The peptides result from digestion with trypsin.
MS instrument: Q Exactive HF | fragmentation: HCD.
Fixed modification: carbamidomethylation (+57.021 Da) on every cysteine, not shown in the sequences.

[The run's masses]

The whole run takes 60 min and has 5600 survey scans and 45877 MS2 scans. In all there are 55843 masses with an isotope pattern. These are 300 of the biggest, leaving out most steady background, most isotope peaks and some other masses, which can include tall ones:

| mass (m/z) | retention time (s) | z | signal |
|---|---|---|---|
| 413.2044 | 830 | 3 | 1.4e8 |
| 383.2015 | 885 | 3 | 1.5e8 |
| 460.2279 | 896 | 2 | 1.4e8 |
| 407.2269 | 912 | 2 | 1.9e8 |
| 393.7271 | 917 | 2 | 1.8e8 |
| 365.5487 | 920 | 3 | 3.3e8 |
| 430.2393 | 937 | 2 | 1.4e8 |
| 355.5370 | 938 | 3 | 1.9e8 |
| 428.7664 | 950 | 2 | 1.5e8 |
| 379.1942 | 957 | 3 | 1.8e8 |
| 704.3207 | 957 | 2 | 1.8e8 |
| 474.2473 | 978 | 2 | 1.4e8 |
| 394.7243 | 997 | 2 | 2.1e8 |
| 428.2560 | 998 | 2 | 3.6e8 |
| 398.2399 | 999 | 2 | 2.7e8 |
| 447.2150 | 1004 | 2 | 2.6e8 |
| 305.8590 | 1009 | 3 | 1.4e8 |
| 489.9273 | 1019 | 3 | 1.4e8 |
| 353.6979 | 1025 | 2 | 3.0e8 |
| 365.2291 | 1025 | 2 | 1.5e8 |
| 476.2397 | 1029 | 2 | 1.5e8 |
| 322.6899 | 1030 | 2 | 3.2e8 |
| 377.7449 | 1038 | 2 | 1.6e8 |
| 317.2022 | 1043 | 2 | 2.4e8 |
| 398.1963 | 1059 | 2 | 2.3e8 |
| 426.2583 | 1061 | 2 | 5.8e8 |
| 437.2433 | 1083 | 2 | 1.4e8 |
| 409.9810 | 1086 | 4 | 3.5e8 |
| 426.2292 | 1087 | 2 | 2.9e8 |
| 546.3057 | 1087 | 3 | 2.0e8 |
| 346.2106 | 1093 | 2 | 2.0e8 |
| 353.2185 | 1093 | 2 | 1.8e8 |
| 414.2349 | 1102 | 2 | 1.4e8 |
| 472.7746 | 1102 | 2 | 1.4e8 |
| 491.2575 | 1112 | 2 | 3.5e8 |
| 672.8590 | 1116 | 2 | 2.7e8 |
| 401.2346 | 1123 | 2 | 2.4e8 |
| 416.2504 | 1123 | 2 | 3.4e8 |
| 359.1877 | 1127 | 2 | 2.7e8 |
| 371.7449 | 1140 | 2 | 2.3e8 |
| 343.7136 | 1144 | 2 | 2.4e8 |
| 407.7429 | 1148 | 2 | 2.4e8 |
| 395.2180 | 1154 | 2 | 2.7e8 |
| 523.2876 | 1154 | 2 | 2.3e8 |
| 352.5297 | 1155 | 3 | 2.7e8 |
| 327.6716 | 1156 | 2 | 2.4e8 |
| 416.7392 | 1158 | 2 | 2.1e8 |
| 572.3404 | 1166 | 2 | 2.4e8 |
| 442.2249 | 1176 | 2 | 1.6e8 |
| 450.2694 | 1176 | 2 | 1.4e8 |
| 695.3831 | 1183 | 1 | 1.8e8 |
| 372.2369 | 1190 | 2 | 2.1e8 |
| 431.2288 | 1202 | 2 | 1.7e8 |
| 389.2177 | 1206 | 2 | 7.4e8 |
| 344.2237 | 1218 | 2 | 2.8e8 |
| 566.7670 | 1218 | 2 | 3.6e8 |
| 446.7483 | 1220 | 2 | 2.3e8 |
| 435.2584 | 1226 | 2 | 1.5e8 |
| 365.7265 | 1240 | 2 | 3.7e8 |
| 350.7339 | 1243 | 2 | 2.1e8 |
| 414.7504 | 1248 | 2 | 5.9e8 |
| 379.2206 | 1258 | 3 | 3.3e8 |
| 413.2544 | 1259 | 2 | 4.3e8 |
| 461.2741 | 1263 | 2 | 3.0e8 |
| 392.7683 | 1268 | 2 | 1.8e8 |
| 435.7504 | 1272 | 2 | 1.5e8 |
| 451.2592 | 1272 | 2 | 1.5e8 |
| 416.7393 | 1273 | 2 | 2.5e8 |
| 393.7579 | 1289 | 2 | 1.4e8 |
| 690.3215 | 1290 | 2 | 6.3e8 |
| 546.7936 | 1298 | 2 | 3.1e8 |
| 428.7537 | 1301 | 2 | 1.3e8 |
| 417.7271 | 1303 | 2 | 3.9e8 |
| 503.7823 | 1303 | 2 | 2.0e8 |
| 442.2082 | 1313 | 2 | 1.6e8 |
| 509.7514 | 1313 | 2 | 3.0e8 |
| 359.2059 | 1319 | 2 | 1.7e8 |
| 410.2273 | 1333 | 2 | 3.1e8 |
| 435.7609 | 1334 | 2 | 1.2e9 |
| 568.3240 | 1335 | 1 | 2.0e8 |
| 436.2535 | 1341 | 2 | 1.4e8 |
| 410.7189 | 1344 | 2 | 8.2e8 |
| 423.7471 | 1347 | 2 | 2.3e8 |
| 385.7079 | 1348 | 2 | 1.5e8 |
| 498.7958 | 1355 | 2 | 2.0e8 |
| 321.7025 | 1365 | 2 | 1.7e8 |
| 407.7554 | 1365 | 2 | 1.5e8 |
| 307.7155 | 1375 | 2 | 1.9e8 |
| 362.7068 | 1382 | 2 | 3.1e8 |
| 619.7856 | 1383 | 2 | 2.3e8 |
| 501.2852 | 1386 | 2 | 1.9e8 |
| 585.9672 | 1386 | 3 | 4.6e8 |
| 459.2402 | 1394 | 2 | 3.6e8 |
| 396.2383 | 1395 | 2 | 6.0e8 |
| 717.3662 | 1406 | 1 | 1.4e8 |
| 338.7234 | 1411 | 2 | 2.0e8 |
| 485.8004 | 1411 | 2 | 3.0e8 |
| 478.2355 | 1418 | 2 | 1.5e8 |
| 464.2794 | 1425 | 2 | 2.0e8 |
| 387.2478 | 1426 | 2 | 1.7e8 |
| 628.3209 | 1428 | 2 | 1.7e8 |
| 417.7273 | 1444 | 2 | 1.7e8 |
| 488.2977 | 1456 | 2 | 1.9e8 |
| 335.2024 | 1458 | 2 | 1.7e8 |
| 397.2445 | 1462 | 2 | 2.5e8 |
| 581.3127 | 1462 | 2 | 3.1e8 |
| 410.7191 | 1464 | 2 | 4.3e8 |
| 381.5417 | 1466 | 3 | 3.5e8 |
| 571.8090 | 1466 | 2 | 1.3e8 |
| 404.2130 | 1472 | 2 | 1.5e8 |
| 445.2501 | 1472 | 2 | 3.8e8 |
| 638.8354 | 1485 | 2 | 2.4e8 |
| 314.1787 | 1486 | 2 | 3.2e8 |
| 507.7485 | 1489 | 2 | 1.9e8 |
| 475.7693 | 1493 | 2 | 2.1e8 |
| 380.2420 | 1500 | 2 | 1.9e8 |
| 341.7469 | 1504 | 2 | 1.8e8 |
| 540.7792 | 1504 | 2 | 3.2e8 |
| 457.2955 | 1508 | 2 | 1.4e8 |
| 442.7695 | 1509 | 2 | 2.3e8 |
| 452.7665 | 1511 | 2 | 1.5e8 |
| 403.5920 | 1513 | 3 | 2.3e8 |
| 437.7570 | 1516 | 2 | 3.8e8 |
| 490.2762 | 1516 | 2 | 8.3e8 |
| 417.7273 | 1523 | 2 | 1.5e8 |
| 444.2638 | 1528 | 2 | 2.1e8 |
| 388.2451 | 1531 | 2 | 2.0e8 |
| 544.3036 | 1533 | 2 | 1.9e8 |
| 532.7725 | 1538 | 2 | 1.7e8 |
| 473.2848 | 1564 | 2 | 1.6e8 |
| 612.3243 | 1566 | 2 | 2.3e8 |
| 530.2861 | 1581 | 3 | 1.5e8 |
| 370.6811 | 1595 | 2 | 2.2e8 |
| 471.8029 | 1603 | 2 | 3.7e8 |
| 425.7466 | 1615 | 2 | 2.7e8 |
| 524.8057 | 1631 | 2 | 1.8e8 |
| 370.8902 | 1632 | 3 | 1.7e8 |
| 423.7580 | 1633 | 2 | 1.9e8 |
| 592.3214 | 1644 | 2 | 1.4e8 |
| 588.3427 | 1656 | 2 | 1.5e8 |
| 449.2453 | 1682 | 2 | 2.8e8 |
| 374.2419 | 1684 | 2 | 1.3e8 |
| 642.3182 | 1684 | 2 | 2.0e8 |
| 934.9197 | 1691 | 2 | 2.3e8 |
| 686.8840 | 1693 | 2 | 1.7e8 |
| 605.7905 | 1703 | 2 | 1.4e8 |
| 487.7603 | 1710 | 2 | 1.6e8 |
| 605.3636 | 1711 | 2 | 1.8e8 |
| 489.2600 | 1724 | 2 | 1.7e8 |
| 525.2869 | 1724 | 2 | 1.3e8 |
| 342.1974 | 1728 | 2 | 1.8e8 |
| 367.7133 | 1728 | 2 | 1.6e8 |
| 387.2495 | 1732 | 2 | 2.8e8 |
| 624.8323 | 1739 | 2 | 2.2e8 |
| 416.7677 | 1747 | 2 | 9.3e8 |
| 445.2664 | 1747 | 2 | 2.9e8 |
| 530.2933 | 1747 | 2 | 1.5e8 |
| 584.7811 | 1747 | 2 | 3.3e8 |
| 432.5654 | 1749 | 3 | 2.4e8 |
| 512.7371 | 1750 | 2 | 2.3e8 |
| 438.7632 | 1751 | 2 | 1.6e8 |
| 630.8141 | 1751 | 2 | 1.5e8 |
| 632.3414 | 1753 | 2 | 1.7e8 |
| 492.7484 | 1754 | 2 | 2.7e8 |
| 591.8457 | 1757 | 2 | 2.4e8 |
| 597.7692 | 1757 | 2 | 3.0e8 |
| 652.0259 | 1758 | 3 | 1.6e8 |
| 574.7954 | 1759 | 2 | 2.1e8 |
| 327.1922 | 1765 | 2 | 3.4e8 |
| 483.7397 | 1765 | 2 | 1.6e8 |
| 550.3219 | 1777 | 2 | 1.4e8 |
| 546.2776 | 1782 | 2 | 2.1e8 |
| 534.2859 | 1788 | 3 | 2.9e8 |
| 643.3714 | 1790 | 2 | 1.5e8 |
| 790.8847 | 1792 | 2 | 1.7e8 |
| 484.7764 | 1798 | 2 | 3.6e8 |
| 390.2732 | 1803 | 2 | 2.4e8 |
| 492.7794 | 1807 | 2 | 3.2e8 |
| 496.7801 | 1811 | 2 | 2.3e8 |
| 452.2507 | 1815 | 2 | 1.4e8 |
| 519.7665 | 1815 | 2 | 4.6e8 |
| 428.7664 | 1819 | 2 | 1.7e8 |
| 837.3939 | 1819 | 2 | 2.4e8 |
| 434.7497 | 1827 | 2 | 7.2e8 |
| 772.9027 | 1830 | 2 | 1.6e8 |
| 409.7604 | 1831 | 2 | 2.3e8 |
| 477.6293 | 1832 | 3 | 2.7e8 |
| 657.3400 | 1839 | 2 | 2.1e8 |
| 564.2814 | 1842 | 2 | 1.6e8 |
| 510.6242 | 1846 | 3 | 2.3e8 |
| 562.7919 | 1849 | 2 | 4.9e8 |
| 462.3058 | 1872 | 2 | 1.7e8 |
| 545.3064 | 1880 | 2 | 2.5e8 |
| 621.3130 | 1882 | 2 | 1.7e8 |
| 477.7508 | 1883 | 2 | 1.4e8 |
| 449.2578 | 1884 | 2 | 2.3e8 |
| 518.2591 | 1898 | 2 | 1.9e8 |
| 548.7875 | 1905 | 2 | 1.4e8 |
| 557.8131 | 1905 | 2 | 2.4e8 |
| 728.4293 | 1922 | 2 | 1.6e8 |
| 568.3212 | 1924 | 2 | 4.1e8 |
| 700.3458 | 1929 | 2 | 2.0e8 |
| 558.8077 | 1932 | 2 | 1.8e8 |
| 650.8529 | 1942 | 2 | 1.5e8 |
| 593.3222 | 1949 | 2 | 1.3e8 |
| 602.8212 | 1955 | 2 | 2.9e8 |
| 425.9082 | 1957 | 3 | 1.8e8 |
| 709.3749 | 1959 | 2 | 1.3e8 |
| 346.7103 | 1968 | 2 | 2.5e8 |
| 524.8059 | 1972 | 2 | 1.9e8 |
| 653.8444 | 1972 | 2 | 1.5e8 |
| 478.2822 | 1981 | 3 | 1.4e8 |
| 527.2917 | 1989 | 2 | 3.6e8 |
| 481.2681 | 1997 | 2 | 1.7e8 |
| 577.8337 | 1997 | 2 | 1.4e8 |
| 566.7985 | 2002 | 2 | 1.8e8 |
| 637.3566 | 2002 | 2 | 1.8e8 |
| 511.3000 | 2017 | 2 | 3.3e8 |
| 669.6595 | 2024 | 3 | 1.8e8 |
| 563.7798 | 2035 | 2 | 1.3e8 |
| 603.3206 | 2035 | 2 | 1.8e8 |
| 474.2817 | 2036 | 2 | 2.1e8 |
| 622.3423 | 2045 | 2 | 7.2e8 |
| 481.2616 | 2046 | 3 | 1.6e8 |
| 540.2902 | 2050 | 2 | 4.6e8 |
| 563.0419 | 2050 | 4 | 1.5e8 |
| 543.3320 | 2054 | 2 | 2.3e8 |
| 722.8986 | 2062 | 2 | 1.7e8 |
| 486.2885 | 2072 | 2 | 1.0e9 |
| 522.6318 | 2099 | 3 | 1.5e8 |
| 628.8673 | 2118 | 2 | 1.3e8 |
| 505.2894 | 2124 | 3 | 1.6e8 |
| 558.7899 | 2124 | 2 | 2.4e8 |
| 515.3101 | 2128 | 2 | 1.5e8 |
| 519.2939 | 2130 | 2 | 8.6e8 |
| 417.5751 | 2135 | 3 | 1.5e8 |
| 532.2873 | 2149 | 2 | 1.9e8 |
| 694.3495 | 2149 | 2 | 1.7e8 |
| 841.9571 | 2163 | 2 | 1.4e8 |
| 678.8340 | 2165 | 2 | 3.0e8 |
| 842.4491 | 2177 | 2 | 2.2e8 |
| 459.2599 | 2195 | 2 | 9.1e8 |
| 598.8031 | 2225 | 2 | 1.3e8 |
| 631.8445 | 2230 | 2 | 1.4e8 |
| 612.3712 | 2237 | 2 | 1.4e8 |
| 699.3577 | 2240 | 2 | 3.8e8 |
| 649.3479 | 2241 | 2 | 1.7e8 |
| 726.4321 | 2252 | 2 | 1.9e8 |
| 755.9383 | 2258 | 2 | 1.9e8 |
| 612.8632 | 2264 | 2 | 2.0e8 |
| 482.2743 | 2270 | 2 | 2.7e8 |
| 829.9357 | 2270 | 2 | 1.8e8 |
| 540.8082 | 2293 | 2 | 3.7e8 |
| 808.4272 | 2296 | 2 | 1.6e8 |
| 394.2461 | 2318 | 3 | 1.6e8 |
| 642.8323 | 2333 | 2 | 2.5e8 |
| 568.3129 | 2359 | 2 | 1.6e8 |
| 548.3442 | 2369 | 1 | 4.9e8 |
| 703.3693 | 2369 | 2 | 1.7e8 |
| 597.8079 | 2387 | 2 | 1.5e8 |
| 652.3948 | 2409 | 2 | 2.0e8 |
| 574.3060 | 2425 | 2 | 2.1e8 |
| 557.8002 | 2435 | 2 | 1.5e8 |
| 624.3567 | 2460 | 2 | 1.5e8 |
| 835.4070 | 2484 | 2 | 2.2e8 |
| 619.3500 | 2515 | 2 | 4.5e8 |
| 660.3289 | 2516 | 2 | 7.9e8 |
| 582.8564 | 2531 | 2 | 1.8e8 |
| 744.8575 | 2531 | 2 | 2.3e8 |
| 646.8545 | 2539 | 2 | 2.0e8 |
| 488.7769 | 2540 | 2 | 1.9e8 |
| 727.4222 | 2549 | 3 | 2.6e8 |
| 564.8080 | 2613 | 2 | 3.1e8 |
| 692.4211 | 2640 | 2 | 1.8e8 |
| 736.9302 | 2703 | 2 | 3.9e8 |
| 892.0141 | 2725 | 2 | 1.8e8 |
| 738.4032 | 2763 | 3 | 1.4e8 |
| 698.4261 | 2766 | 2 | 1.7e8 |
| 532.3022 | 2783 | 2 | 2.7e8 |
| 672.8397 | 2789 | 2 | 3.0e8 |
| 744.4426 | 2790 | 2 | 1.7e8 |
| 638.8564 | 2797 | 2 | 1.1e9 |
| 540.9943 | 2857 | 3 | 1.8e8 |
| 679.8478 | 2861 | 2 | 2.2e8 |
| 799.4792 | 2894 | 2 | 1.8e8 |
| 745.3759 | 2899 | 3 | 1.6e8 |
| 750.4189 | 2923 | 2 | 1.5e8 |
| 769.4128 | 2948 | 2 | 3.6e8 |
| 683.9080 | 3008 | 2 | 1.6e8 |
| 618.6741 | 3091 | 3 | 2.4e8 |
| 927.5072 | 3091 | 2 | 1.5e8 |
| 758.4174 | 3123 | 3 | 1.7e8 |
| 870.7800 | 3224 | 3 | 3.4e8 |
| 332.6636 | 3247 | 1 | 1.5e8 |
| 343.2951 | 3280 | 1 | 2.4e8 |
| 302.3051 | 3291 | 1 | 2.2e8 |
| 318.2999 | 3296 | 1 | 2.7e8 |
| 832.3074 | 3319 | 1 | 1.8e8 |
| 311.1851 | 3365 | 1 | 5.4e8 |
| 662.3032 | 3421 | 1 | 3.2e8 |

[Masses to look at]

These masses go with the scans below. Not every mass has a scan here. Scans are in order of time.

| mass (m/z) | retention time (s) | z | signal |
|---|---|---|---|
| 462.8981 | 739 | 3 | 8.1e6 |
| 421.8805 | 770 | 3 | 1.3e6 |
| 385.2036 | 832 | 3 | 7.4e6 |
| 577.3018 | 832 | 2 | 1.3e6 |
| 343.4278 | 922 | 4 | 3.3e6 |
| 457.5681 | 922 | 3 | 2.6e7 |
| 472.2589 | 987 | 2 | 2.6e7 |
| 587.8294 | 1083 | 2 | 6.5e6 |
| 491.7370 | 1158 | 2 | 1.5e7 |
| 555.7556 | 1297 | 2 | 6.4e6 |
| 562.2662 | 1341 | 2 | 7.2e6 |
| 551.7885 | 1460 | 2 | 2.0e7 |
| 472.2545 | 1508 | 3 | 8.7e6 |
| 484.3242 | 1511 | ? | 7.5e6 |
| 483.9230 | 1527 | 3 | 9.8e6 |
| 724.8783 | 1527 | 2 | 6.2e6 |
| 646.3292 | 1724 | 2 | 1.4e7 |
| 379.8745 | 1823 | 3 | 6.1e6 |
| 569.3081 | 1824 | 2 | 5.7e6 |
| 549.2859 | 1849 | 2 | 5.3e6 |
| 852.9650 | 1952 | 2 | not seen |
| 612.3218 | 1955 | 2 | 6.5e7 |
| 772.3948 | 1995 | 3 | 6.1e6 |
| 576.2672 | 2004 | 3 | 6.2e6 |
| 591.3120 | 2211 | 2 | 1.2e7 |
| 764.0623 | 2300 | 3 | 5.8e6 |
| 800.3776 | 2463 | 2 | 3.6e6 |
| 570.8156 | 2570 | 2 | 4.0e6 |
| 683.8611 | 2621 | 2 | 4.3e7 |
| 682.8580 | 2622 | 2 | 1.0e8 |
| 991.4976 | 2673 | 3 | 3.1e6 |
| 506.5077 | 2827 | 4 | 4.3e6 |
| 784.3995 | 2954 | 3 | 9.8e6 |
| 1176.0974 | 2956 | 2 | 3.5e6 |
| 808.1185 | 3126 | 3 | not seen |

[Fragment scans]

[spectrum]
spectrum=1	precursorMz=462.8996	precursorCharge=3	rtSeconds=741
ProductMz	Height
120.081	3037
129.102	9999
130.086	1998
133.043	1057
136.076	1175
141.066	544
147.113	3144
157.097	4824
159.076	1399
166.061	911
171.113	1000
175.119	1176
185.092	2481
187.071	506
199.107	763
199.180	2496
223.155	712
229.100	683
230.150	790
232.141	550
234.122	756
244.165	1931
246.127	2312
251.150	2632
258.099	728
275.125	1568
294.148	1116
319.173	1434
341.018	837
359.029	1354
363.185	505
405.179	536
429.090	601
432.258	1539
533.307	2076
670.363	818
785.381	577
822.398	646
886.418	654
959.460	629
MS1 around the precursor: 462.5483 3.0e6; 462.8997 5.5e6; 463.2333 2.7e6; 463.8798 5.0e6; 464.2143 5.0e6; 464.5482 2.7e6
Interpretation: ILHHTSFQEM[+15.9949]K
Estimated confidence: high
Assignments: 147.113 y1 +K, 294.148 y2 +M[+15.9949], 251.150 b4 2+, 129.102 y1-H2O, 130.086 y1-NH3, 230.150 y2-CH4SO, 405.179 y3-H2O, 822.398 y7-CH4SO, 959.460 y8-CH4SO, 199.180 a2, 120.081 immonium F

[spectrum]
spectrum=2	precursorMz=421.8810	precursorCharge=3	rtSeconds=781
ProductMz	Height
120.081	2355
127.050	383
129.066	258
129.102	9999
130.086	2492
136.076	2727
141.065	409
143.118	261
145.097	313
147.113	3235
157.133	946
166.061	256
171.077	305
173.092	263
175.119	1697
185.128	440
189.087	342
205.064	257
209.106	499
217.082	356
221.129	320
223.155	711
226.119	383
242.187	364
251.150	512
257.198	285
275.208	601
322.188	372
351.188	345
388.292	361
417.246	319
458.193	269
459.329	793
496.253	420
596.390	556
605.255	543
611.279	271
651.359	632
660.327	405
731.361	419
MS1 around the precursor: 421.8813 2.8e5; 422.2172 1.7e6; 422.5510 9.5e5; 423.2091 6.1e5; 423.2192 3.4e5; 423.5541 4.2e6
Interpretation: RHGLSTDSSFR as its M+1 isotope
Estimated confidence: moderate
Assignments: 175.119 y1 +R, 322.188 y2 +F, 496.253 y4 +SS, 611.279 y5 +D, 351.188 b3 +RHG, 120.081 immonium F

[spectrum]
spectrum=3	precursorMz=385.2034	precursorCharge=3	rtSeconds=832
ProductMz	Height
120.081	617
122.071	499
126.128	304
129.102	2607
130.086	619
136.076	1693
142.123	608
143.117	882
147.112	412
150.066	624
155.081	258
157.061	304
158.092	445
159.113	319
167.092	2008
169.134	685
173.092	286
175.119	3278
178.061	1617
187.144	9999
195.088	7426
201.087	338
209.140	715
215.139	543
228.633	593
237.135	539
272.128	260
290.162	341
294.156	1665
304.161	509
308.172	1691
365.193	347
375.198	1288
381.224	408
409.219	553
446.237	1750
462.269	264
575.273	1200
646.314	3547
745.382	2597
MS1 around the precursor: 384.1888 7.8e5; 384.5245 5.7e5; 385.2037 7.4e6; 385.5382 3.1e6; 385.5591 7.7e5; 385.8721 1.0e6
Interpretation: TLGHVAEAAER
Estimated confidence: very high
Assignments: 175.119 y1 +R, 304.161 y2 +E, 375.198 y3 +A, 446.237 y4 +A, 575.273 y5 +E, 646.314 y6 +A, 745.382 y7 +V, 215.139 b2 +TL, 409.219 b4 +GH, 290.162 b6 2+ +VA, 158.092 y1-NH3, 187.144 a2, 381.224 a4, 167.092 internal-GH-CO, 173.092 internal-AE-CO, 195.088 internal-GH, 201.087 internal-AE, 209.140 internal-HV-CO, 237.135 internal-HV, 294.156 internal-GHV, 308.172 internal-LGH, 365.193 internal-GHVA

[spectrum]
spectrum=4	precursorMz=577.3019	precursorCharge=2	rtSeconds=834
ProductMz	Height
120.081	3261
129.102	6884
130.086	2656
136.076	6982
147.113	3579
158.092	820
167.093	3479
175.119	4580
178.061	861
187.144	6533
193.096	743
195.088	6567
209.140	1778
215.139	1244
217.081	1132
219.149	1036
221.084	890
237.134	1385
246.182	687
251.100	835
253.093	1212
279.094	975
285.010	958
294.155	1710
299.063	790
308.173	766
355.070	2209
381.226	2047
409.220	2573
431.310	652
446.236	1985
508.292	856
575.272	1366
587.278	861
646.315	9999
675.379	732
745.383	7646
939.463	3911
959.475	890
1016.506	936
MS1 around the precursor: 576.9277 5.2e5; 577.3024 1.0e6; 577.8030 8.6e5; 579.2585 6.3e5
Same neutral mass as scan 3, in a different charge state and at about the same time. Recurring here: that scan's b2, b4, y1, y4, y5, y6 and y7.
Interpretation: TLGHVAEAAER
Estimated confidence: very high
Assignments: 175.119 y1 +R, 446.236 y4 +AAE, 575.272 y5 +E, 646.315 y6 +A, 745.383 y7 +V, 939.463 y9 +GH, 215.139 b2 +TL, 409.220 b4 +GH, 508.292 b5 +V, 158.092 y1-NH3, 187.144 a2, 381.226 a4, 167.093 internal-GH-CO, 195.088 internal-GH, 209.140 internal-HV-CO, 237.134 internal-HV, 294.155 internal-GHV, 308.173 internal-LGH

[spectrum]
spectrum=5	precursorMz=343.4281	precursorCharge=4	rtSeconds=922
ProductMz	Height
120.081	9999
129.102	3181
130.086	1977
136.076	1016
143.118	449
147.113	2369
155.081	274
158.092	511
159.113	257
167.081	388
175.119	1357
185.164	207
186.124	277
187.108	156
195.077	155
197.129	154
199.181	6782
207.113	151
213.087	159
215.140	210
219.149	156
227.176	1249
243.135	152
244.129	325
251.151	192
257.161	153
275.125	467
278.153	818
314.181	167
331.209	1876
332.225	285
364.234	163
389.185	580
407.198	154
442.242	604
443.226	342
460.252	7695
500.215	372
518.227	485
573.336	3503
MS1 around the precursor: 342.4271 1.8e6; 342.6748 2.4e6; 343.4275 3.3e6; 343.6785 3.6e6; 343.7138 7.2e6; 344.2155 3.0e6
Relative to scan 1, the neutral mass is about 15.99 Da lighter. Recurring here: scan 1's b4 2+ and y1. Shifted by that mass: that scan's y2 to 278.153.
Interpretation: ILHHTSFQEMK
Estimated confidence: very high
Assignments: 147.113 y1 +K, 278.153 y2 +M, 407.198 y3 +E, 227.176 b2 +IL, 364.234 b3 +H, 251.151 b4 2+ +H, 129.102 y1-H2O, 130.086 y1-NH3, 389.185 y3-H2O, 518.227 y4-NH3, 199.181 a2, 275.125 internal-HH, 120.081 immonium F

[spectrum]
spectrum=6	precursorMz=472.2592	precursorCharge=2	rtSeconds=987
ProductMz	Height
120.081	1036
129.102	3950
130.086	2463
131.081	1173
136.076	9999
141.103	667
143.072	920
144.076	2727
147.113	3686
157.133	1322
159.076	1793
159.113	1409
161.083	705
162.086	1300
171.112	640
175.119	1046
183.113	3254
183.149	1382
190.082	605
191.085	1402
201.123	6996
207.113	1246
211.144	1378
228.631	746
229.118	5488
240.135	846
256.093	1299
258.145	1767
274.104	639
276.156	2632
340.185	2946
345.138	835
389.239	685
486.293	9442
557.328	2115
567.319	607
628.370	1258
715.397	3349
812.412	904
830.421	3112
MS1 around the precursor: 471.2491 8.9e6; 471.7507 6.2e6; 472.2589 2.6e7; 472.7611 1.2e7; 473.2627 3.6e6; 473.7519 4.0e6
Interpretation: IDSAAPLEK
Estimated confidence: very high
Assignments: 147.113 y1 +K, 276.156 y2 +E, 389.239 y3 +L, 486.293 y4 +P, 557.328 y5 +A, 628.370 y6 +A, 715.397 y7 +S, 830.421 y8 +D, 229.118 b2 +ID, 129.102 y1-H2O, 130.086 y1-NH3, 258.145 y2-H2O, 812.412 y8-H2O, 201.123 a2, 131.081 internal-SA-CO, 159.076 internal-SA, 183.149 internal-PL-CO, 211.144 internal-PL, 240.135 internal-AAP, 256.093 internal-DSA-H2O, 274.104 internal-DSA, 340.185 internal-PLE, 345.138 internal-DSAA

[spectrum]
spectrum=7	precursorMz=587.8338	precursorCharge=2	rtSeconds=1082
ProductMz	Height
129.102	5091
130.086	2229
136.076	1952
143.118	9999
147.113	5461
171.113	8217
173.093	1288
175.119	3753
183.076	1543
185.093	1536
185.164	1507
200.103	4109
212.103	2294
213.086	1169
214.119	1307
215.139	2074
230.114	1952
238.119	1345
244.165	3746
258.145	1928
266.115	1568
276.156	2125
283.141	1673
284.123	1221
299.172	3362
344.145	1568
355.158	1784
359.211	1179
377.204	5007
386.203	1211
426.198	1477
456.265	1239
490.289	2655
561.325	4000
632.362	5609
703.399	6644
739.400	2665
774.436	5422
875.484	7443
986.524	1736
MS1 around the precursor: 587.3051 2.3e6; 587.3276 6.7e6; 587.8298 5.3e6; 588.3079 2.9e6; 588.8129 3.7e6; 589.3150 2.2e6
Interpretation: VAQTAAAALTEK as its M+1 isotope
Estimated confidence: high
Assignments: 147.113 y1 +K, 276.156 y2 +E, 377.204 y3 +T, 490.289 y4 +L, 561.325 y5 +A, 632.362 y6 +A, 703.399 y7 +A, 774.436 y8 +A, 875.484 y9 +T, 171.113 b2 +VA, 299.172 b3 +Q, 129.102 y1-H2O, 130.086 y1-NH3, 258.145 y2-H2O, 986.524 y10-NH3, 143.118 a2, 173.093 internal-TA, 200.103 internal-AQ, 212.103 internal-QT-H2O, 214.119 internal-AAA, 215.139 internal-LT, 230.114 internal-QT

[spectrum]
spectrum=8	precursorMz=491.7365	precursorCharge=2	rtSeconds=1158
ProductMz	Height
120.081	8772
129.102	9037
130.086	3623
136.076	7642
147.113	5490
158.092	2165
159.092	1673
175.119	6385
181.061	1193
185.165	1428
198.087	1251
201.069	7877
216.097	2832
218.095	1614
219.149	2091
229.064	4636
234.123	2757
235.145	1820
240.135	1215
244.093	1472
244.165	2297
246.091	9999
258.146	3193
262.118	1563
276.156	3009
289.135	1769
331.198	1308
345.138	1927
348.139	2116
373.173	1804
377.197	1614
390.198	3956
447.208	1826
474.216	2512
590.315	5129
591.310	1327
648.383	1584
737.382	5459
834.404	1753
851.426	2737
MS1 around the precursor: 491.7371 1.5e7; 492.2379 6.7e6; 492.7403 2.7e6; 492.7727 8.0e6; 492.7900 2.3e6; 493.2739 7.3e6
Interpretation: MNFVTNEK
Estimated confidence: very high
Assignments: 147.113 y1 +K, 276.156 y2 +E, 390.198 y3 +N, 590.315 y5 +VT, 737.382 y6 +F, 851.426 y7 +N, 246.091 b2 +MN, 129.102 y1-H2O, 130.086 y1-NH3, 258.146 y2-H2O, 373.173 y3-NH3, 834.404 y7-NH3, 229.064 b2-NH3, 474.216 b4-H2O, 218.095 a2, 198.087 internal-TN-H2O, 216.097 internal-TN, 234.123 internal-NF-CO, 244.093 internal-NE, 262.118 internal-NF, 345.138 internal-TNE, 120.081 immonium F

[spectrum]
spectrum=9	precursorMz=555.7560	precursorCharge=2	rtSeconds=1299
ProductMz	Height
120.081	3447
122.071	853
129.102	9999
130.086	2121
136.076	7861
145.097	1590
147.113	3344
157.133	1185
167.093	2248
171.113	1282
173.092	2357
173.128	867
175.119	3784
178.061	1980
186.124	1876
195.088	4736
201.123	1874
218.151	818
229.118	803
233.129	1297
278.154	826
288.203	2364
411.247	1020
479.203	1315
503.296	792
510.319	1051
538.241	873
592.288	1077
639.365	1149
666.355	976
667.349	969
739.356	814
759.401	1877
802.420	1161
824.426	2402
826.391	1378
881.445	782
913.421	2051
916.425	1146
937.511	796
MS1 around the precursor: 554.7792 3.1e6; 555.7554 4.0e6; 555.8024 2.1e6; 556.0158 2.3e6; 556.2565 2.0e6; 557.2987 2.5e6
Interpretation: GHFDTFQMK
Estimated confidence: high
Assignments: 147.113 y1 +K, 278.154 y2 +M, 916.425 y7, 195.088 b2 +GH, 129.102 y1-H2O, 130.086 y1-NH3, 167.093 a2, 120.081 immonium F

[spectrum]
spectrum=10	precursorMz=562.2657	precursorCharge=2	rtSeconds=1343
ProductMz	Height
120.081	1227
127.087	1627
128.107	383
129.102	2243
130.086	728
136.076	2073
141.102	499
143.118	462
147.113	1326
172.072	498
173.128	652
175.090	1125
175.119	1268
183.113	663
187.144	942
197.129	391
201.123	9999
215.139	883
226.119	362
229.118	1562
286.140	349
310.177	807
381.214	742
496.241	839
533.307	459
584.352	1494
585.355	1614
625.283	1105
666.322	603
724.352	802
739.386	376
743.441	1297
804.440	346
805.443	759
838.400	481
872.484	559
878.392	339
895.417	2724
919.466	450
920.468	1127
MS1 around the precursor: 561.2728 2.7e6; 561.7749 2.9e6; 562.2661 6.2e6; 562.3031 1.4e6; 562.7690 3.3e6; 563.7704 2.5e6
Interpretation: DLGNVEDAYK
Estimated confidence: very high
Assignments: 147.113 y1 +K, 310.177 y2 +Y, 381.214 y3 +A, 496.241 y4 +D, 625.283 y5 +E, 724.352 y6 +V, 838.400 y7 +N, 895.417 y8 +G, 229.118 b2 +DL, 286.140 b3 +G, 129.102 y1-H2O, 130.086 y1-NH3, 878.392 y8-NH3, 201.123 a2, 172.072 internal-GN, 136.076 immonium Y

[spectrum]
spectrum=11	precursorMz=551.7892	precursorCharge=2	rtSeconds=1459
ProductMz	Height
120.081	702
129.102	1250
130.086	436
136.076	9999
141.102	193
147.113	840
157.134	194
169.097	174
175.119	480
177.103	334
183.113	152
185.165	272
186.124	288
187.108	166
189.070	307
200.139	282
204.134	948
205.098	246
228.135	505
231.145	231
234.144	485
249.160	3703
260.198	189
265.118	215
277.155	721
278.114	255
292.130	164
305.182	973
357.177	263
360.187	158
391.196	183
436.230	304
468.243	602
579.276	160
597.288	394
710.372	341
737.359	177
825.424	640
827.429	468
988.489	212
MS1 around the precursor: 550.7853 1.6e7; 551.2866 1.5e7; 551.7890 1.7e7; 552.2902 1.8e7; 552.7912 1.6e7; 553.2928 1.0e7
Interpretation: LYNIEYTGK as its M+2 isotope
Estimated confidence: low
Other possibilities: LYNLEYTGK as its M+2 isotope - low
Assignments under the best match: 147.113 y1 +K, 204.134 y2 +G, 305.182 y3 +T, 468.243 y4 +Y, 597.288 y5 +E, 710.372 y6 +I, 277.155 b2 +LY, 391.196 b3 +N, 129.102 y1-H2O, 130.086 y1-NH3, 186.124 y2-H2O, 187.108 y2-NH3, 579.276 y5-H2O, 249.160 a2, 200.139 internal-NI-CO, 228.135 internal-NI, 265.118 internal-YT, 278.114 internal-YN, 357.177 internal-NIE, 136.076 immonium Y

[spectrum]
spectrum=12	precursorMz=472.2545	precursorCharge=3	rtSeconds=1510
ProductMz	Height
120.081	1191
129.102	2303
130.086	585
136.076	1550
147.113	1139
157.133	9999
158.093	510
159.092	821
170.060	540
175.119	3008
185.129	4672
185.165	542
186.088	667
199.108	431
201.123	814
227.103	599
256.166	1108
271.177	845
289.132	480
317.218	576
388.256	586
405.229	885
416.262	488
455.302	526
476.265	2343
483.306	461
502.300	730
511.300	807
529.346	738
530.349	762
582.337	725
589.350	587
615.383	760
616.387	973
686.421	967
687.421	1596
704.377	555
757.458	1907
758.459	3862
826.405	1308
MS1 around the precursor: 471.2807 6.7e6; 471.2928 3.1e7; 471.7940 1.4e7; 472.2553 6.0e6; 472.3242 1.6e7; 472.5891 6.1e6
Interpretation: GRPTVAEDIAVMR
Estimated confidence: very high
Assignments: 175.119 y1 +R, 405.229 y3 +VM, 476.265 y4 +A, 589.350 y5 +I, 704.377 y6 +D, 511.300 b5, 582.337 b6 +A, 826.405 b8 +ED, 158.093 y1-NH3, 289.132 y2-NH3, 483.306 a5

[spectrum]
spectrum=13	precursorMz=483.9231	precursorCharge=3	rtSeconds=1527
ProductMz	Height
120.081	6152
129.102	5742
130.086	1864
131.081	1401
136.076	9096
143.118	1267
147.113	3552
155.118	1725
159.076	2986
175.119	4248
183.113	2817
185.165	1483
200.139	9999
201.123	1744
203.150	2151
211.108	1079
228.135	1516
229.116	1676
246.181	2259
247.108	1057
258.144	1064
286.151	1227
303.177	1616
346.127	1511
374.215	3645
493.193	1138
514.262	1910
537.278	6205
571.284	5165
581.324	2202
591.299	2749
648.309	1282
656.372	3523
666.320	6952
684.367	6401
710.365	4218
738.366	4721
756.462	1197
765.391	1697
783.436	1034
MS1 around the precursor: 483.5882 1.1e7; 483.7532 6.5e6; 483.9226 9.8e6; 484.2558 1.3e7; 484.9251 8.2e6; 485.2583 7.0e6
Interpretation: RELDGLVEYAQR as its M+1 isotope
Estimated confidence: very high
Assignments: 175.119 y1 +R, 303.177 y2 +Q, 374.215 y3 +A, 537.278 y4 +Y, 666.320 y5 +E, 765.391 y6 +V, 286.151 b2 +RE, 514.262 b4 +LD, 571.284 b5 +G, 684.367 b6 +L, 783.436 b7 +V, 648.309 y5-H2O, 656.372 a6, 201.123 internal-LD-CO, 229.116 internal-LD, 136.076 immonium Y

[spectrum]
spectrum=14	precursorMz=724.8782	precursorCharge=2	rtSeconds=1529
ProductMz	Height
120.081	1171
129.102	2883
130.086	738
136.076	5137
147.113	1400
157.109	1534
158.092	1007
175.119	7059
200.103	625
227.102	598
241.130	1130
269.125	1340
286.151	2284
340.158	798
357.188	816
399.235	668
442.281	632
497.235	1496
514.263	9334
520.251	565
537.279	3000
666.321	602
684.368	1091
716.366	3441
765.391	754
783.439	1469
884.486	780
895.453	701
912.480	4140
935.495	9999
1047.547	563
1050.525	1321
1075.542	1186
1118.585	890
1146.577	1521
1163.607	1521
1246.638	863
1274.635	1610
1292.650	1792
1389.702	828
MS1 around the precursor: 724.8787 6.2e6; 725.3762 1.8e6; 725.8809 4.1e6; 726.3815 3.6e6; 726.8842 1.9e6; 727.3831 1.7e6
Interpretation: RELDGLVEYAQR
Estimated confidence: very high
Assignments: 175.119 y1 +R, 537.279 y4 +YAQ, 666.321 y5 +E, 765.391 y6 +V, 935.495 y8 +GL, 1050.525 y9 +D, 1163.607 y10 +L, 1292.650 y11 +E, 286.151 b2 +RE, 399.235 b3 +L, 514.263 b4 +D, 684.368 b6 +GL, 783.439 b7 +V, 912.480 b8 +E, 1075.542 b9 +Y, 1146.577 b10 +A, 1274.635 b11 +Q, 157.109 y1-H2O, 158.092 y1-NH3, 357.188 y3-NH3, 520.251 y4-NH3, 269.125 b2-NH3, 497.235 b4-NH3, 895.453 b8-NH3, 884.486 a8, 1047.547 a9, 1118.585 a10, 1246.638 a11, 716.366 parent-NH3 2+, 200.103 internal-AQ, 136.076 immonium Y

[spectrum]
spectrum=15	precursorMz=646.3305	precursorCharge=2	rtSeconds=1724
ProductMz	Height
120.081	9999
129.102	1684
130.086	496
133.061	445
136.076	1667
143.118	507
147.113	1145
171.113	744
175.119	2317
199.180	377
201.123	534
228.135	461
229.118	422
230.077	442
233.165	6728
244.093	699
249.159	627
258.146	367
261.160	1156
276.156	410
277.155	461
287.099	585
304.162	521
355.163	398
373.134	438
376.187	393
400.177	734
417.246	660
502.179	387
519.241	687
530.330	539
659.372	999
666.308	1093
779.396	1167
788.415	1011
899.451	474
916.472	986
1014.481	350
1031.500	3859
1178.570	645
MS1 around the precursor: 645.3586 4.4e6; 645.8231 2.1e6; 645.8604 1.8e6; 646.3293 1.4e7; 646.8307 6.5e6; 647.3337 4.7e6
Interpretation: IGNDILFNEEK
Estimated confidence: very high
Assignments: 147.113 y1 +K, 276.156 y2 +E, 519.241 y4 +NE, 666.308 y5 +F, 779.396 y6 +L, 1178.570 y10, 171.113 b2 +IG, 129.102 y1-H2O, 130.086 y1-NH3, 258.146 y2-H2O, 143.118 a2, 287.099 internal-GND, 373.134 internal-NEE, 120.081 immonium F
Likely co-fragmented peptide: FIDQEEILER, 2+, precursor 646.33. Ions: 175.119 y1, 261.160 b2, 304.162 y2, 376.187 b3, 417.246 y3, 530.330 y4, 659.372 y5, 788.415 y6, 916.472 y7, 1031.500 y8

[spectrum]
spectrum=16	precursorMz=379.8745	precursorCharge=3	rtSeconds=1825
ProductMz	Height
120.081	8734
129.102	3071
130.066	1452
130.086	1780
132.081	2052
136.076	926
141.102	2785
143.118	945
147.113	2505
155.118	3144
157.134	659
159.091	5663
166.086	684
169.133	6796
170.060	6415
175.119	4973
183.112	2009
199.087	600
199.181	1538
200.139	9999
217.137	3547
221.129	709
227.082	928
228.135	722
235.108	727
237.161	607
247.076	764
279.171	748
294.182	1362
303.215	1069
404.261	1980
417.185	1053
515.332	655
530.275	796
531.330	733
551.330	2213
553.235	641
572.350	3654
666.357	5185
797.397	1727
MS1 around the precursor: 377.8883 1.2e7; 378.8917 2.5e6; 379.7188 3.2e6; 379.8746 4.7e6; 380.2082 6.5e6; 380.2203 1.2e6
Interpretation: NILMDFTKR
Estimated confidence: very high
Assignments: 175.119 y1 +R, 303.215 y2 +K, 404.261 y3 +T, 551.330 y4 +F, 666.357 y5 +D, 797.397 y6 +M, 228.135 b2 +NI, 200.139 a2, 120.081 immonium F

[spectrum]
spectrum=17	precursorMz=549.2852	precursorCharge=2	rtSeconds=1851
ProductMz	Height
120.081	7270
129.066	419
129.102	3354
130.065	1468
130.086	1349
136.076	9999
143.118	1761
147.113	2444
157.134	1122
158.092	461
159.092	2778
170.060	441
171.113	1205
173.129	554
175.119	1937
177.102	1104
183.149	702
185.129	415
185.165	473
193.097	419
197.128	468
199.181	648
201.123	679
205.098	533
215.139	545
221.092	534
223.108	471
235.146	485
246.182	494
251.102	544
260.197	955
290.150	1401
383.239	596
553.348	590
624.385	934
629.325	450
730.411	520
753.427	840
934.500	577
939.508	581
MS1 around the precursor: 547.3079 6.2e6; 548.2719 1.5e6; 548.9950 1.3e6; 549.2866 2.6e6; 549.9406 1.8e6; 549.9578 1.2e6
Interpretation: YGFDALNAVK
Estimated confidence: very high
Assignments: 147.113 y1 +K, 246.182 y2 +V, 730.411 y7, 934.500 y9 +GF, 221.092 b2 +YG, 129.102 y1-H2O, 130.086 y1-NH3, 193.097 a2, 143.118 internal-AV-CO, 157.134 internal-AL-CO, 171.113 internal-AV, 177.102 internal-GF-CO, 185.129 internal-AL, 205.098 internal-GF, 120.081 immonium F, 136.076 immonium Y

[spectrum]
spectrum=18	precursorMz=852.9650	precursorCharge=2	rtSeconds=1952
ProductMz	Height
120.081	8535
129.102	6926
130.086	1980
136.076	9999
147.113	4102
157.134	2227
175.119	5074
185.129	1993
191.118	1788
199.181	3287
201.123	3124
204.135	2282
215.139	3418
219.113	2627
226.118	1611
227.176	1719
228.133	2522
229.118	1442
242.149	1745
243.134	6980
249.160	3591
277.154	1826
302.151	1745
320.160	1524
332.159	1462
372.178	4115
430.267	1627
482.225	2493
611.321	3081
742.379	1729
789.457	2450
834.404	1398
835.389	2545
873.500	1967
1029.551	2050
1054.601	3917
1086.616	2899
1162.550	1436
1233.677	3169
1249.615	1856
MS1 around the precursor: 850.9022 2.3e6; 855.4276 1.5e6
Interpretation: none found

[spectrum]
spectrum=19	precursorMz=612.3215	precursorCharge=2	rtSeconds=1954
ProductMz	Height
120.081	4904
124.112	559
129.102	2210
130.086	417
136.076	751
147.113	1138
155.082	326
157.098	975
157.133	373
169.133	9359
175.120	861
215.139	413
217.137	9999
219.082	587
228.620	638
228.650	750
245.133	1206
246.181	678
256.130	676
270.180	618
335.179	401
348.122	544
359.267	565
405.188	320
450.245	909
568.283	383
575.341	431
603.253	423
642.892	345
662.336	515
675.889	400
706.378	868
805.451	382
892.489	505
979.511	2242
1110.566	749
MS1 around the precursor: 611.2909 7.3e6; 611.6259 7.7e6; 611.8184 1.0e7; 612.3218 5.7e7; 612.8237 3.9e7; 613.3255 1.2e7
Interpretation: IMSSVMSEIVK
Estimated confidence: very high
Assignments: 147.113 y1 +K, 246.181 y2 +V, 359.267 y3 +I, 575.341 y5 +SE, 706.378 y6 +M, 805.451 y7 +V, 892.489 y8 +S, 979.511 y9 +S, 1110.566 y10 +M, 245.133 b2 +IM, 129.102 y1-H2O, 130.086 y1-NH3, 217.137 a2, 219.082 internal-MS, 348.122 internal-MSE

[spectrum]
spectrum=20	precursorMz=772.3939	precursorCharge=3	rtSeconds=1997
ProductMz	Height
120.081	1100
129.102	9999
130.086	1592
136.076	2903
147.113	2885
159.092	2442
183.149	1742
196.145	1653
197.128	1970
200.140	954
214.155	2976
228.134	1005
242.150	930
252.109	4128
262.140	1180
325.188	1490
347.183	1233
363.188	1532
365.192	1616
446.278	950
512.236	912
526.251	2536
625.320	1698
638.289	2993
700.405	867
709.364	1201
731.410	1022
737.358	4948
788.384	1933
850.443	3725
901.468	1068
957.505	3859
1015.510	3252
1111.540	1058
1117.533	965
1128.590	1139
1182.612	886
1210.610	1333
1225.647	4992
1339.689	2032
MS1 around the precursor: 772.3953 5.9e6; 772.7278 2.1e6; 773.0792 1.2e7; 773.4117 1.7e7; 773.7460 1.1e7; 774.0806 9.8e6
Interpretation: QLSASARPTESVMPEGVEWIK
Estimated confidence: high
Assignments: 147.113 y1 +K, 446.278 y3 +WI, 731.410 y6 +GVE, 957.505 y8 +PE, 242.150 b2 +QL, 129.102 y1-H2O, 130.086 y1-NH3, 1111.540 b11-NH3, 1210.610 b12-NH3, 214.155 a2, 512.236 internal-PEGVE, 159.092 immonium W

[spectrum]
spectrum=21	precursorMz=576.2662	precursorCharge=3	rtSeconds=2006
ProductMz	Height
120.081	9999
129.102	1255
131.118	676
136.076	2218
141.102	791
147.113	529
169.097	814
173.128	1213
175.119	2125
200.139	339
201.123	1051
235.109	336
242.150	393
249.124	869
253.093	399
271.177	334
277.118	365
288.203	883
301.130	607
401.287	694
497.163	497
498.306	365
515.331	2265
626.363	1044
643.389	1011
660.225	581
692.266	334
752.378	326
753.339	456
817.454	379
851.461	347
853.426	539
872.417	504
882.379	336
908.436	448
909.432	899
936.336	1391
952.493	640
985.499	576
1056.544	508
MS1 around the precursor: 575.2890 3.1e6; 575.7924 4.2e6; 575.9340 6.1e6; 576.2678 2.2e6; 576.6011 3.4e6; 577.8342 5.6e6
Interpretation: FEYHDEDFQNLLR as its M+1 isotope
Estimated confidence: very high
Assignments: 175.119 y1 +R, 288.203 y2 +L, 401.287 y3 +L, 515.331 y4 +N, 643.389 y5 +Q, 277.118 b2 +FE, 692.266 b5 +YHD, 936.336 b7 +ED, 271.177 y2-NH3, 498.306 y4-NH3, 626.363 y5-NH3, 249.124 a2, 253.093 internal-HD, 301.130 internal-YH, 497.163 internal-HDED, 120.081 immonium F, 136.076 immonium Y

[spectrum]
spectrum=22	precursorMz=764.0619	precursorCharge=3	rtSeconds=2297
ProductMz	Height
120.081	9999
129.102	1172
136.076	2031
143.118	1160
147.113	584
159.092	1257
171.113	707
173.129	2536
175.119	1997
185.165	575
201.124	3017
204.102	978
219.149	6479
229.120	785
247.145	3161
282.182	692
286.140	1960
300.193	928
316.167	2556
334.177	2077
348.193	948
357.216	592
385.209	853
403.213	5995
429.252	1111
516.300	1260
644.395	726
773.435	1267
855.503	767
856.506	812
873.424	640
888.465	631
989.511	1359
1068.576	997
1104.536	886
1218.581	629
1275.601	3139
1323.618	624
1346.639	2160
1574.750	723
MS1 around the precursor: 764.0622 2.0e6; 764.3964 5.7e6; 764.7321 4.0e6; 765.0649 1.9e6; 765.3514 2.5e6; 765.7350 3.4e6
Interpretation: FVSLVGIDLAGNDTDEKIPMR
Estimated confidence: very high
Assignments: 175.119 y1 +R, 403.213 y3 +PM, 516.300 y4 +I, 644.395 y5 +K, 773.435 y6 +E, 888.465 y7 +D, 989.511 y8 +T, 1104.536 y9 +D, 1218.581 y10 +N, 1275.601 y11 +G, 1346.639 y12 +A, 1574.750 y14 +DL, 247.145 b2 +FV, 334.177 b3 +S, 316.167 b3-H2O, 429.252 b4-H2O, 219.149 a2, 143.118 internal-GI-CO, 171.113 internal-GI, 173.129 internal-SL-CO, 201.124 internal-SL, 229.120 internal-ID, 282.182 internal-VSL-H2O, 286.140 internal-GID, 300.193 internal-VSL, 357.216 internal-SLVG, 385.209 internal-VGID, 120.081 immonium F

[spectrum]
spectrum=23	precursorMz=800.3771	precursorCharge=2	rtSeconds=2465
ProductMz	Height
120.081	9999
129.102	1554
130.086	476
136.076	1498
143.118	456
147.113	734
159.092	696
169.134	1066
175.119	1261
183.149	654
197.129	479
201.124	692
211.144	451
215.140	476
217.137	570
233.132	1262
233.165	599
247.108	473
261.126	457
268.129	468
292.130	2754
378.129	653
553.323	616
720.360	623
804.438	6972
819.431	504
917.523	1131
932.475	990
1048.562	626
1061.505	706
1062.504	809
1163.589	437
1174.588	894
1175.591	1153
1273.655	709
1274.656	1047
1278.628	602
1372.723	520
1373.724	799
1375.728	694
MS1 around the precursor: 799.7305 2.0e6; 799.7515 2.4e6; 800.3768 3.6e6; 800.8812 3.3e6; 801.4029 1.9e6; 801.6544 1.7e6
Interpretation: SSFDDMLPGTNFLR
Estimated confidence: high
Assignments: 175.119 y1 +R, 804.438 y7, 917.523 y8 +L, 1048.562 y9 +M, 1163.589 y10 +D, 1278.628 y11 +D, 183.149 internal-LP-CO, 211.144 internal-LP, 378.129 internal-FDD, 120.081 immonium F

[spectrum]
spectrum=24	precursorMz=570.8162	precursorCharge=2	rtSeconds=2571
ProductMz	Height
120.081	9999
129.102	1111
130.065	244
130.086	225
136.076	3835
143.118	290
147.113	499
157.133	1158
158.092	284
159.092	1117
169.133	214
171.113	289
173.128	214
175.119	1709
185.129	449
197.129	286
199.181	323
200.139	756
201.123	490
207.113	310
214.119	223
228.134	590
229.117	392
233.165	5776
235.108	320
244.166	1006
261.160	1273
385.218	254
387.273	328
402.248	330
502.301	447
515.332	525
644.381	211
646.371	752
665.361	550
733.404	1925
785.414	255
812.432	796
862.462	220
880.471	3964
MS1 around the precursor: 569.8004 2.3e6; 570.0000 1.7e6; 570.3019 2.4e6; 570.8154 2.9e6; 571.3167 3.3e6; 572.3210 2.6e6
Interpretation: FIFSMINIR
Estimated confidence: very high
Assignments: 175.119 y1 +R, 402.248 y3 +NI, 515.332 y4 +I, 646.371 y5 +M, 733.404 y6 +S, 880.471 y7 +F, 261.160 b2 +FI, 158.092 y1-NH3, 385.218 y3-NH3, 862.462 y7-H2O, 233.165 a2, 200.139 internal-IN-CO, 207.113 internal-FS-CO, 228.134 internal-IN, 235.108 internal-FS, 120.081 immonium F

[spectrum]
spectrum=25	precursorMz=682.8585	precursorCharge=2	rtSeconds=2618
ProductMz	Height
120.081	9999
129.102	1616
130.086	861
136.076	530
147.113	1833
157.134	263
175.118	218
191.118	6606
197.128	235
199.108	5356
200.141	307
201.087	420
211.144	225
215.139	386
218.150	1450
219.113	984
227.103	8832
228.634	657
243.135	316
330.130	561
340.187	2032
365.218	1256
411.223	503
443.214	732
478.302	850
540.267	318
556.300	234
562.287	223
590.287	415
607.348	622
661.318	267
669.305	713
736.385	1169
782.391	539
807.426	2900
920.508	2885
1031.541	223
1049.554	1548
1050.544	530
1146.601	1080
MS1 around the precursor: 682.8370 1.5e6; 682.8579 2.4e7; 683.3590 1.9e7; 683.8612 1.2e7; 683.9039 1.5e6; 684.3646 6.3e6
Interpretation: AFPEIAEELFAK
Estimated confidence: very high
Assignments: 147.113 y1 +K, 218.150 y2 +A, 365.218 y3 +F, 478.302 y4 +L, 607.348 y5 +E, 736.385 y6 +E, 807.426 y7 +A, 920.508 y8 +I, 1049.554 y9 +E, 1146.601 y10 +P, 219.113 b2 +AF, 129.102 y1-H2O, 130.086 y1-NH3, 200.141 y2-H2O, 1031.541 y9-H2O, 191.118 a2, 199.108 internal-PE-CO, 201.087 internal-AE, 215.139 internal-EI-CO, 227.103 internal-PE, 243.135 internal-EI, 330.130 internal-AEE, 340.187 internal-PEI, 411.223 internal-PEIA, 443.214 internal-EIAE, 540.267 internal-PEIAE, 669.305 internal-PEIAEE, 120.081 immonium F

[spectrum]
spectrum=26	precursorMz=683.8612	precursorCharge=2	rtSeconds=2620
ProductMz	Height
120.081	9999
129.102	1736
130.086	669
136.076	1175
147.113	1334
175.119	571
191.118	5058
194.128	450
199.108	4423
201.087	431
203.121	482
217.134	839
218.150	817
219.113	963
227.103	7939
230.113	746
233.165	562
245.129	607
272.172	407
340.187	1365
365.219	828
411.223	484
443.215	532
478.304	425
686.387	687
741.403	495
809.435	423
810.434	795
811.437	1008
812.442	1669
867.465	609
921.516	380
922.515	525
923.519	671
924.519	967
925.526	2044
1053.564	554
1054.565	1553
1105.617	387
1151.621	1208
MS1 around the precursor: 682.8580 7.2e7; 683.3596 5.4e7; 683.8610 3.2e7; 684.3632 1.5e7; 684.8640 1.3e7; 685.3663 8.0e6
Interpretation: AFPEIAEELFAK as its M+2 isotope
Estimated confidence: high
Assignments: 147.113 y1 +K, 218.150 y2 +A, 365.219 y3 +F, 478.304 y4 +L, 219.113 b2 +AF, 129.102 y1-H2O, 130.086 y1-NH3, 191.118 a2, 340.187 internal-PEI, 411.223 internal-PEIA, 443.215 internal-EIAE, 120.081 immonium F

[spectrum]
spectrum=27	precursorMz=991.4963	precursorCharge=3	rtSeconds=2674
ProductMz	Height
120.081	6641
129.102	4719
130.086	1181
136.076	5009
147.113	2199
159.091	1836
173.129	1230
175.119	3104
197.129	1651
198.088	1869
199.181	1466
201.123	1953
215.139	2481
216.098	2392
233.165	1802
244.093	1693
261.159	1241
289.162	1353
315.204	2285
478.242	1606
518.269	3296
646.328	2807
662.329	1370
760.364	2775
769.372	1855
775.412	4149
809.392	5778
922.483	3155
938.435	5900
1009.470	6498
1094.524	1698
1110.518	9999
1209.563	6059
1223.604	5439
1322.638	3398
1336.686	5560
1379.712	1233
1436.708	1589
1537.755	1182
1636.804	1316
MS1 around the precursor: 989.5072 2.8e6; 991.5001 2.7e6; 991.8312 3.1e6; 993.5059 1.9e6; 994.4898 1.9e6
Interpretation: RFSSPSLFGDDINTVLLTAEYQTQNR
Estimated confidence: very high
Assignments: 175.119 y1 +R, 289.162 y2 +N, 518.269 y4 +TQ, 646.328 y5 +Q, 809.392 y6 +Y, 938.435 y7 +E, 1009.470 y8 +A, 1110.518 y9 +T, 1223.604 y10 +L, 1336.686 y11 +L, 478.242 b4, 662.329 b6 +PS, 775.412 b7 +L, 922.483 b8 +F, 1094.524 b10 +GD, 1209.563 b11 +D, 1322.638 b12 +I, 769.372 b14 2+ +NT, 1636.804 b15 +V, 760.364 b14-H2O 2+, 173.129 internal-SL-CO, 197.129 internal-LT-H2O, 198.088 internal-NT-H2O, 201.123 internal-SL, 215.139 internal-LT, 216.098 internal-NT, 233.165 internal-LF-CO, 261.159 internal-LF, 120.081 immonium F, 136.076 immonium Y

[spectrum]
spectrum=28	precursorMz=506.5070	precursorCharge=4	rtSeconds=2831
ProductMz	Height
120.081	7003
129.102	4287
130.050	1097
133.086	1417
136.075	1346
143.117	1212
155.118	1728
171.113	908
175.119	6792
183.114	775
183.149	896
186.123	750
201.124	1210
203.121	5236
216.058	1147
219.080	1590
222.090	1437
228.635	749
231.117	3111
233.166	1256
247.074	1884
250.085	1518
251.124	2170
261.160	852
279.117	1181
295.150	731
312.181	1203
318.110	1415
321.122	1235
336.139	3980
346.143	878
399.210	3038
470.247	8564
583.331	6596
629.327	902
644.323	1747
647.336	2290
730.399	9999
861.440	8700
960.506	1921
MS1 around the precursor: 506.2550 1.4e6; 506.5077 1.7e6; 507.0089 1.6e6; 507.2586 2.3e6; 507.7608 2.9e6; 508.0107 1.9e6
Interpretation: DGKLTEVADMVMFLASHR as its M+3 isotope
Estimated confidence: very high
Assignments: 175.119 y1 +R, 312.181 y2 +H, 399.210 y3 +S, 470.247 y4 +A, 583.331 y5 +L, 730.399 y6 +F, 861.440 y7 +M, 960.506 y8 +V, 644.323 b6, 295.150 y2-NH3, 143.117 internal-VA-CO, 171.113 internal-VA, 186.123 internal-GK, 203.121 internal-MV-CO, 219.080 internal-DM-CO, 231.117 internal-MV, 233.166 internal-FL-CO, 247.074 internal-DM, 251.124 internal-MF-CO, 261.160 internal-FL, 279.117 internal-MF, 318.110 internal-ADM, 346.143 internal-DMV, 120.081 immonium F

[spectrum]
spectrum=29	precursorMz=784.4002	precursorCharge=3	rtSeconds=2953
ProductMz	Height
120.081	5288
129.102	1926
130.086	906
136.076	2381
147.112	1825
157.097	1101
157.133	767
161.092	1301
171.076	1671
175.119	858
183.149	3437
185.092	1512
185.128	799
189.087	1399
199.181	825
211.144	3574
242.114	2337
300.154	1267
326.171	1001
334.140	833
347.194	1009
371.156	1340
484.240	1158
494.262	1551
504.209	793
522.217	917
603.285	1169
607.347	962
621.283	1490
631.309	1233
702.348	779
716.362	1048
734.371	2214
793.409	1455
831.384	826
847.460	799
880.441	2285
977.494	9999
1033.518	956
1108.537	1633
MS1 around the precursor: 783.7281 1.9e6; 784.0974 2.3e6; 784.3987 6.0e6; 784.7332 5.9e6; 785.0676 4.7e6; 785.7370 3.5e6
Interpretation: TSAFDVLLADPLMPSGELFAEK
Estimated confidence: very high
Assignments: 147.112 y1 +K, 347.194 y3 +AE, 494.262 y4 +F, 607.347 y5 +L, 793.409 y7 +GE, 880.441 y8 +S, 977.494 y9 +P, 1108.537 y10 +M, 189.087 b2 +TS, 522.217 b5 +AFD, 621.283 b6 +V, 734.371 b7 +L, 847.460 b8 +L, 1033.518 b10 +AD, 129.102 y1-H2O, 130.086 y1-NH3, 171.076 b2-H2O, 242.114 b3-H2O, 504.209 b5-H2O, 603.285 b6-H2O, 716.362 b7-H2O, 161.092 a2, 157.097 internal-PS-CO, 157.133 internal-LA-CO, 183.149 internal-PL-CO, 185.092 internal-PS, 185.128 internal-LA, 211.144 internal-PL, 300.154 internal-LAD, 326.171 internal-DPL, 334.140 internal-AFD, 371.156 internal-PSGE, 484.240 internal-PSGEL, 631.309 internal-PSGELF, 120.081 immonium F

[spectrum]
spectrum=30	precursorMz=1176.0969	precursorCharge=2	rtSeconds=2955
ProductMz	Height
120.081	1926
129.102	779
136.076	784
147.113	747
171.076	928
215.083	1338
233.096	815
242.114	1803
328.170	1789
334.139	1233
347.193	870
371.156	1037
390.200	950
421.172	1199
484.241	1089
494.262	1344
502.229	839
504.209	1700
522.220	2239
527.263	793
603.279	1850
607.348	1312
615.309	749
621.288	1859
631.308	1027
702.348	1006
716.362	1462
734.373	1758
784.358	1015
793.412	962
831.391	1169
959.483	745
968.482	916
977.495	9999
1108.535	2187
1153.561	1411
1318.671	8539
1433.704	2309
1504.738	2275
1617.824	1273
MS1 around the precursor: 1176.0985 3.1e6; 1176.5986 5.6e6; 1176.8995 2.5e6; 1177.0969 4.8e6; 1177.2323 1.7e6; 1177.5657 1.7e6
Same neutral mass as scan 29, at another charge and at about the same time. The peaks in common include scan 29's b7, y1, y3, y4, y5, y7, y9 and y10.
Interpretation: TSAFDVLLADPLMPSGELFAEK
Estimated confidence: very high
Assignments: 147.113 y1 +K, 347.193 y3 +AE, 494.262 y4 +F, 607.348 y5 +L, 793.412 y7 +GE, 977.495 y9 +PS, 1108.535 y10 +M, 1318.671 y12 +PL, 1433.704 y13 +D, 1504.738 y14 +A, 1617.824 y15 +L, 522.220 b5, 621.288 b6 +V, 734.373 b7 +L, 129.102 y1-H2O, 959.483 y9-H2O, 171.076 b2-H2O, 242.114 b3-H2O, 504.209 b5-H2O, 603.279 b6-H2O, 716.362 b7-H2O, 334.139 internal-AFD, 371.156 internal-PSGE, 390.200 internal-ELF, 421.172 internal-SAFD, 484.241 internal-PSGEL, 631.308 internal-PSGELF, 120.081 immonium F

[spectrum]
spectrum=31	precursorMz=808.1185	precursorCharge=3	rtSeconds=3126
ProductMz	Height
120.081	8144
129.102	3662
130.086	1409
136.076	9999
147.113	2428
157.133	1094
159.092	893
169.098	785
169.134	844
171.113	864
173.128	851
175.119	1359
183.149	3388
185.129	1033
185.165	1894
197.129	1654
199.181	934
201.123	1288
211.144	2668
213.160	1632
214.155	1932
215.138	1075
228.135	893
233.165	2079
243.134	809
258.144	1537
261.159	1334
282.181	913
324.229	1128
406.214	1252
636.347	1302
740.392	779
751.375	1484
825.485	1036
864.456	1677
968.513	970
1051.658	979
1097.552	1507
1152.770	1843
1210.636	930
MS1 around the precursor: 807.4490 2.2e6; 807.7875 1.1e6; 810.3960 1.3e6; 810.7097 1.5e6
Interpretation: FLETVEGSQNYPLLLLTLLEK as its M+2 isotope
Estimated confidence: low
Assignments: 147.113 y1 +K, 1152.770 y10, 261.159 b2 +FL, 129.102 y1-H2O, 130.086 y1-NH3, 258.144 y2-H2O, 233.165 a2, 324.229 internal-PLL, 120.081 immonium F, 136.076 immonium Y

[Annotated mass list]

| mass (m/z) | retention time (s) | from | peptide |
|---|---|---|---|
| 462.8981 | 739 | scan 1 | ILHHTSFQEM[+15.9949]K |
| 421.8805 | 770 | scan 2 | RHGLSTDSSFR as its M+1 isotope (uncertain) |
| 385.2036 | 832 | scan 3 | TLGHVAEAAER |
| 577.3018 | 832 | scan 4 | TLGHVAEAAER |
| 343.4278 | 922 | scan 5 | ILHHTSFQEMK |
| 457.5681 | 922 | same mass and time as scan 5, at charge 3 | ILHHTSFQEMK |
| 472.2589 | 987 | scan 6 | IDSAAPLEK |
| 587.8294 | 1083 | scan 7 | VAQTAAAALTEK as its M+1 isotope |
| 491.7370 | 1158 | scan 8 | MNFVTNEK |
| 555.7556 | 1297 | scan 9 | GHFDTFQMK |
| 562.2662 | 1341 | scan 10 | DLGNVEDAYK |
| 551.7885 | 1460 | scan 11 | LYNIEYTGK as its M+2 isotope (I or L uncertain) |
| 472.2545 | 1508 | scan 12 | GRPTVAEDIAVMR |
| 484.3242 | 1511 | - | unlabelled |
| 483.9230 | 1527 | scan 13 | RELDGLVEYAQR as its M+1 isotope |
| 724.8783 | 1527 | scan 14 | RELDGLVEYAQR |
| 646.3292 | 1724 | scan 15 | IGNDILFNEEK |
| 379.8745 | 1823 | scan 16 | NILMDFTKR |
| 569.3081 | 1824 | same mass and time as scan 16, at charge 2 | NILMDFTKR |
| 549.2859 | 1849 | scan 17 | YGFDALNAVK |
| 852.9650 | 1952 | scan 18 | unlabelled |
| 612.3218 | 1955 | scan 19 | IMSSVMSEIVK |
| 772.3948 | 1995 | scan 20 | QLSASARPTESVMPEGVEWIK |
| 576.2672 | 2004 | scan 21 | FEYHDEDFQNLLR as its M+1 isotope |
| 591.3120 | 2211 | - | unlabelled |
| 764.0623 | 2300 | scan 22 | FVSLVGIDLAGNDTDEKIPMR |
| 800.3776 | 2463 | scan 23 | SSFDDMLPGTNFLR |
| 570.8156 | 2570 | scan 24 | FIFSMINIR |
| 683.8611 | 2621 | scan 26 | AFPEIAEELFAK as its M+2 isotope |
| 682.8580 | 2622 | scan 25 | AFPEIAEELFAK |
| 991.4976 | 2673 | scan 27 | RFSSPSLFGDDINTVLLTAEYQTQNR |
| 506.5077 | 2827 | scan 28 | DGKLTEVADMVMFLASHR as its M+3 isotope |
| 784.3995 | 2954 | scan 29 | TSAFDVLLADPLMPSGELFAEK |
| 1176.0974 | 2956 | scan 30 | TSAFDVLLADPLMPSGELFAEK |
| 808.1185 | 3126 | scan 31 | FLETVEGSQNYPLLLLTLLEK as its M+2 isotope (uncertain) |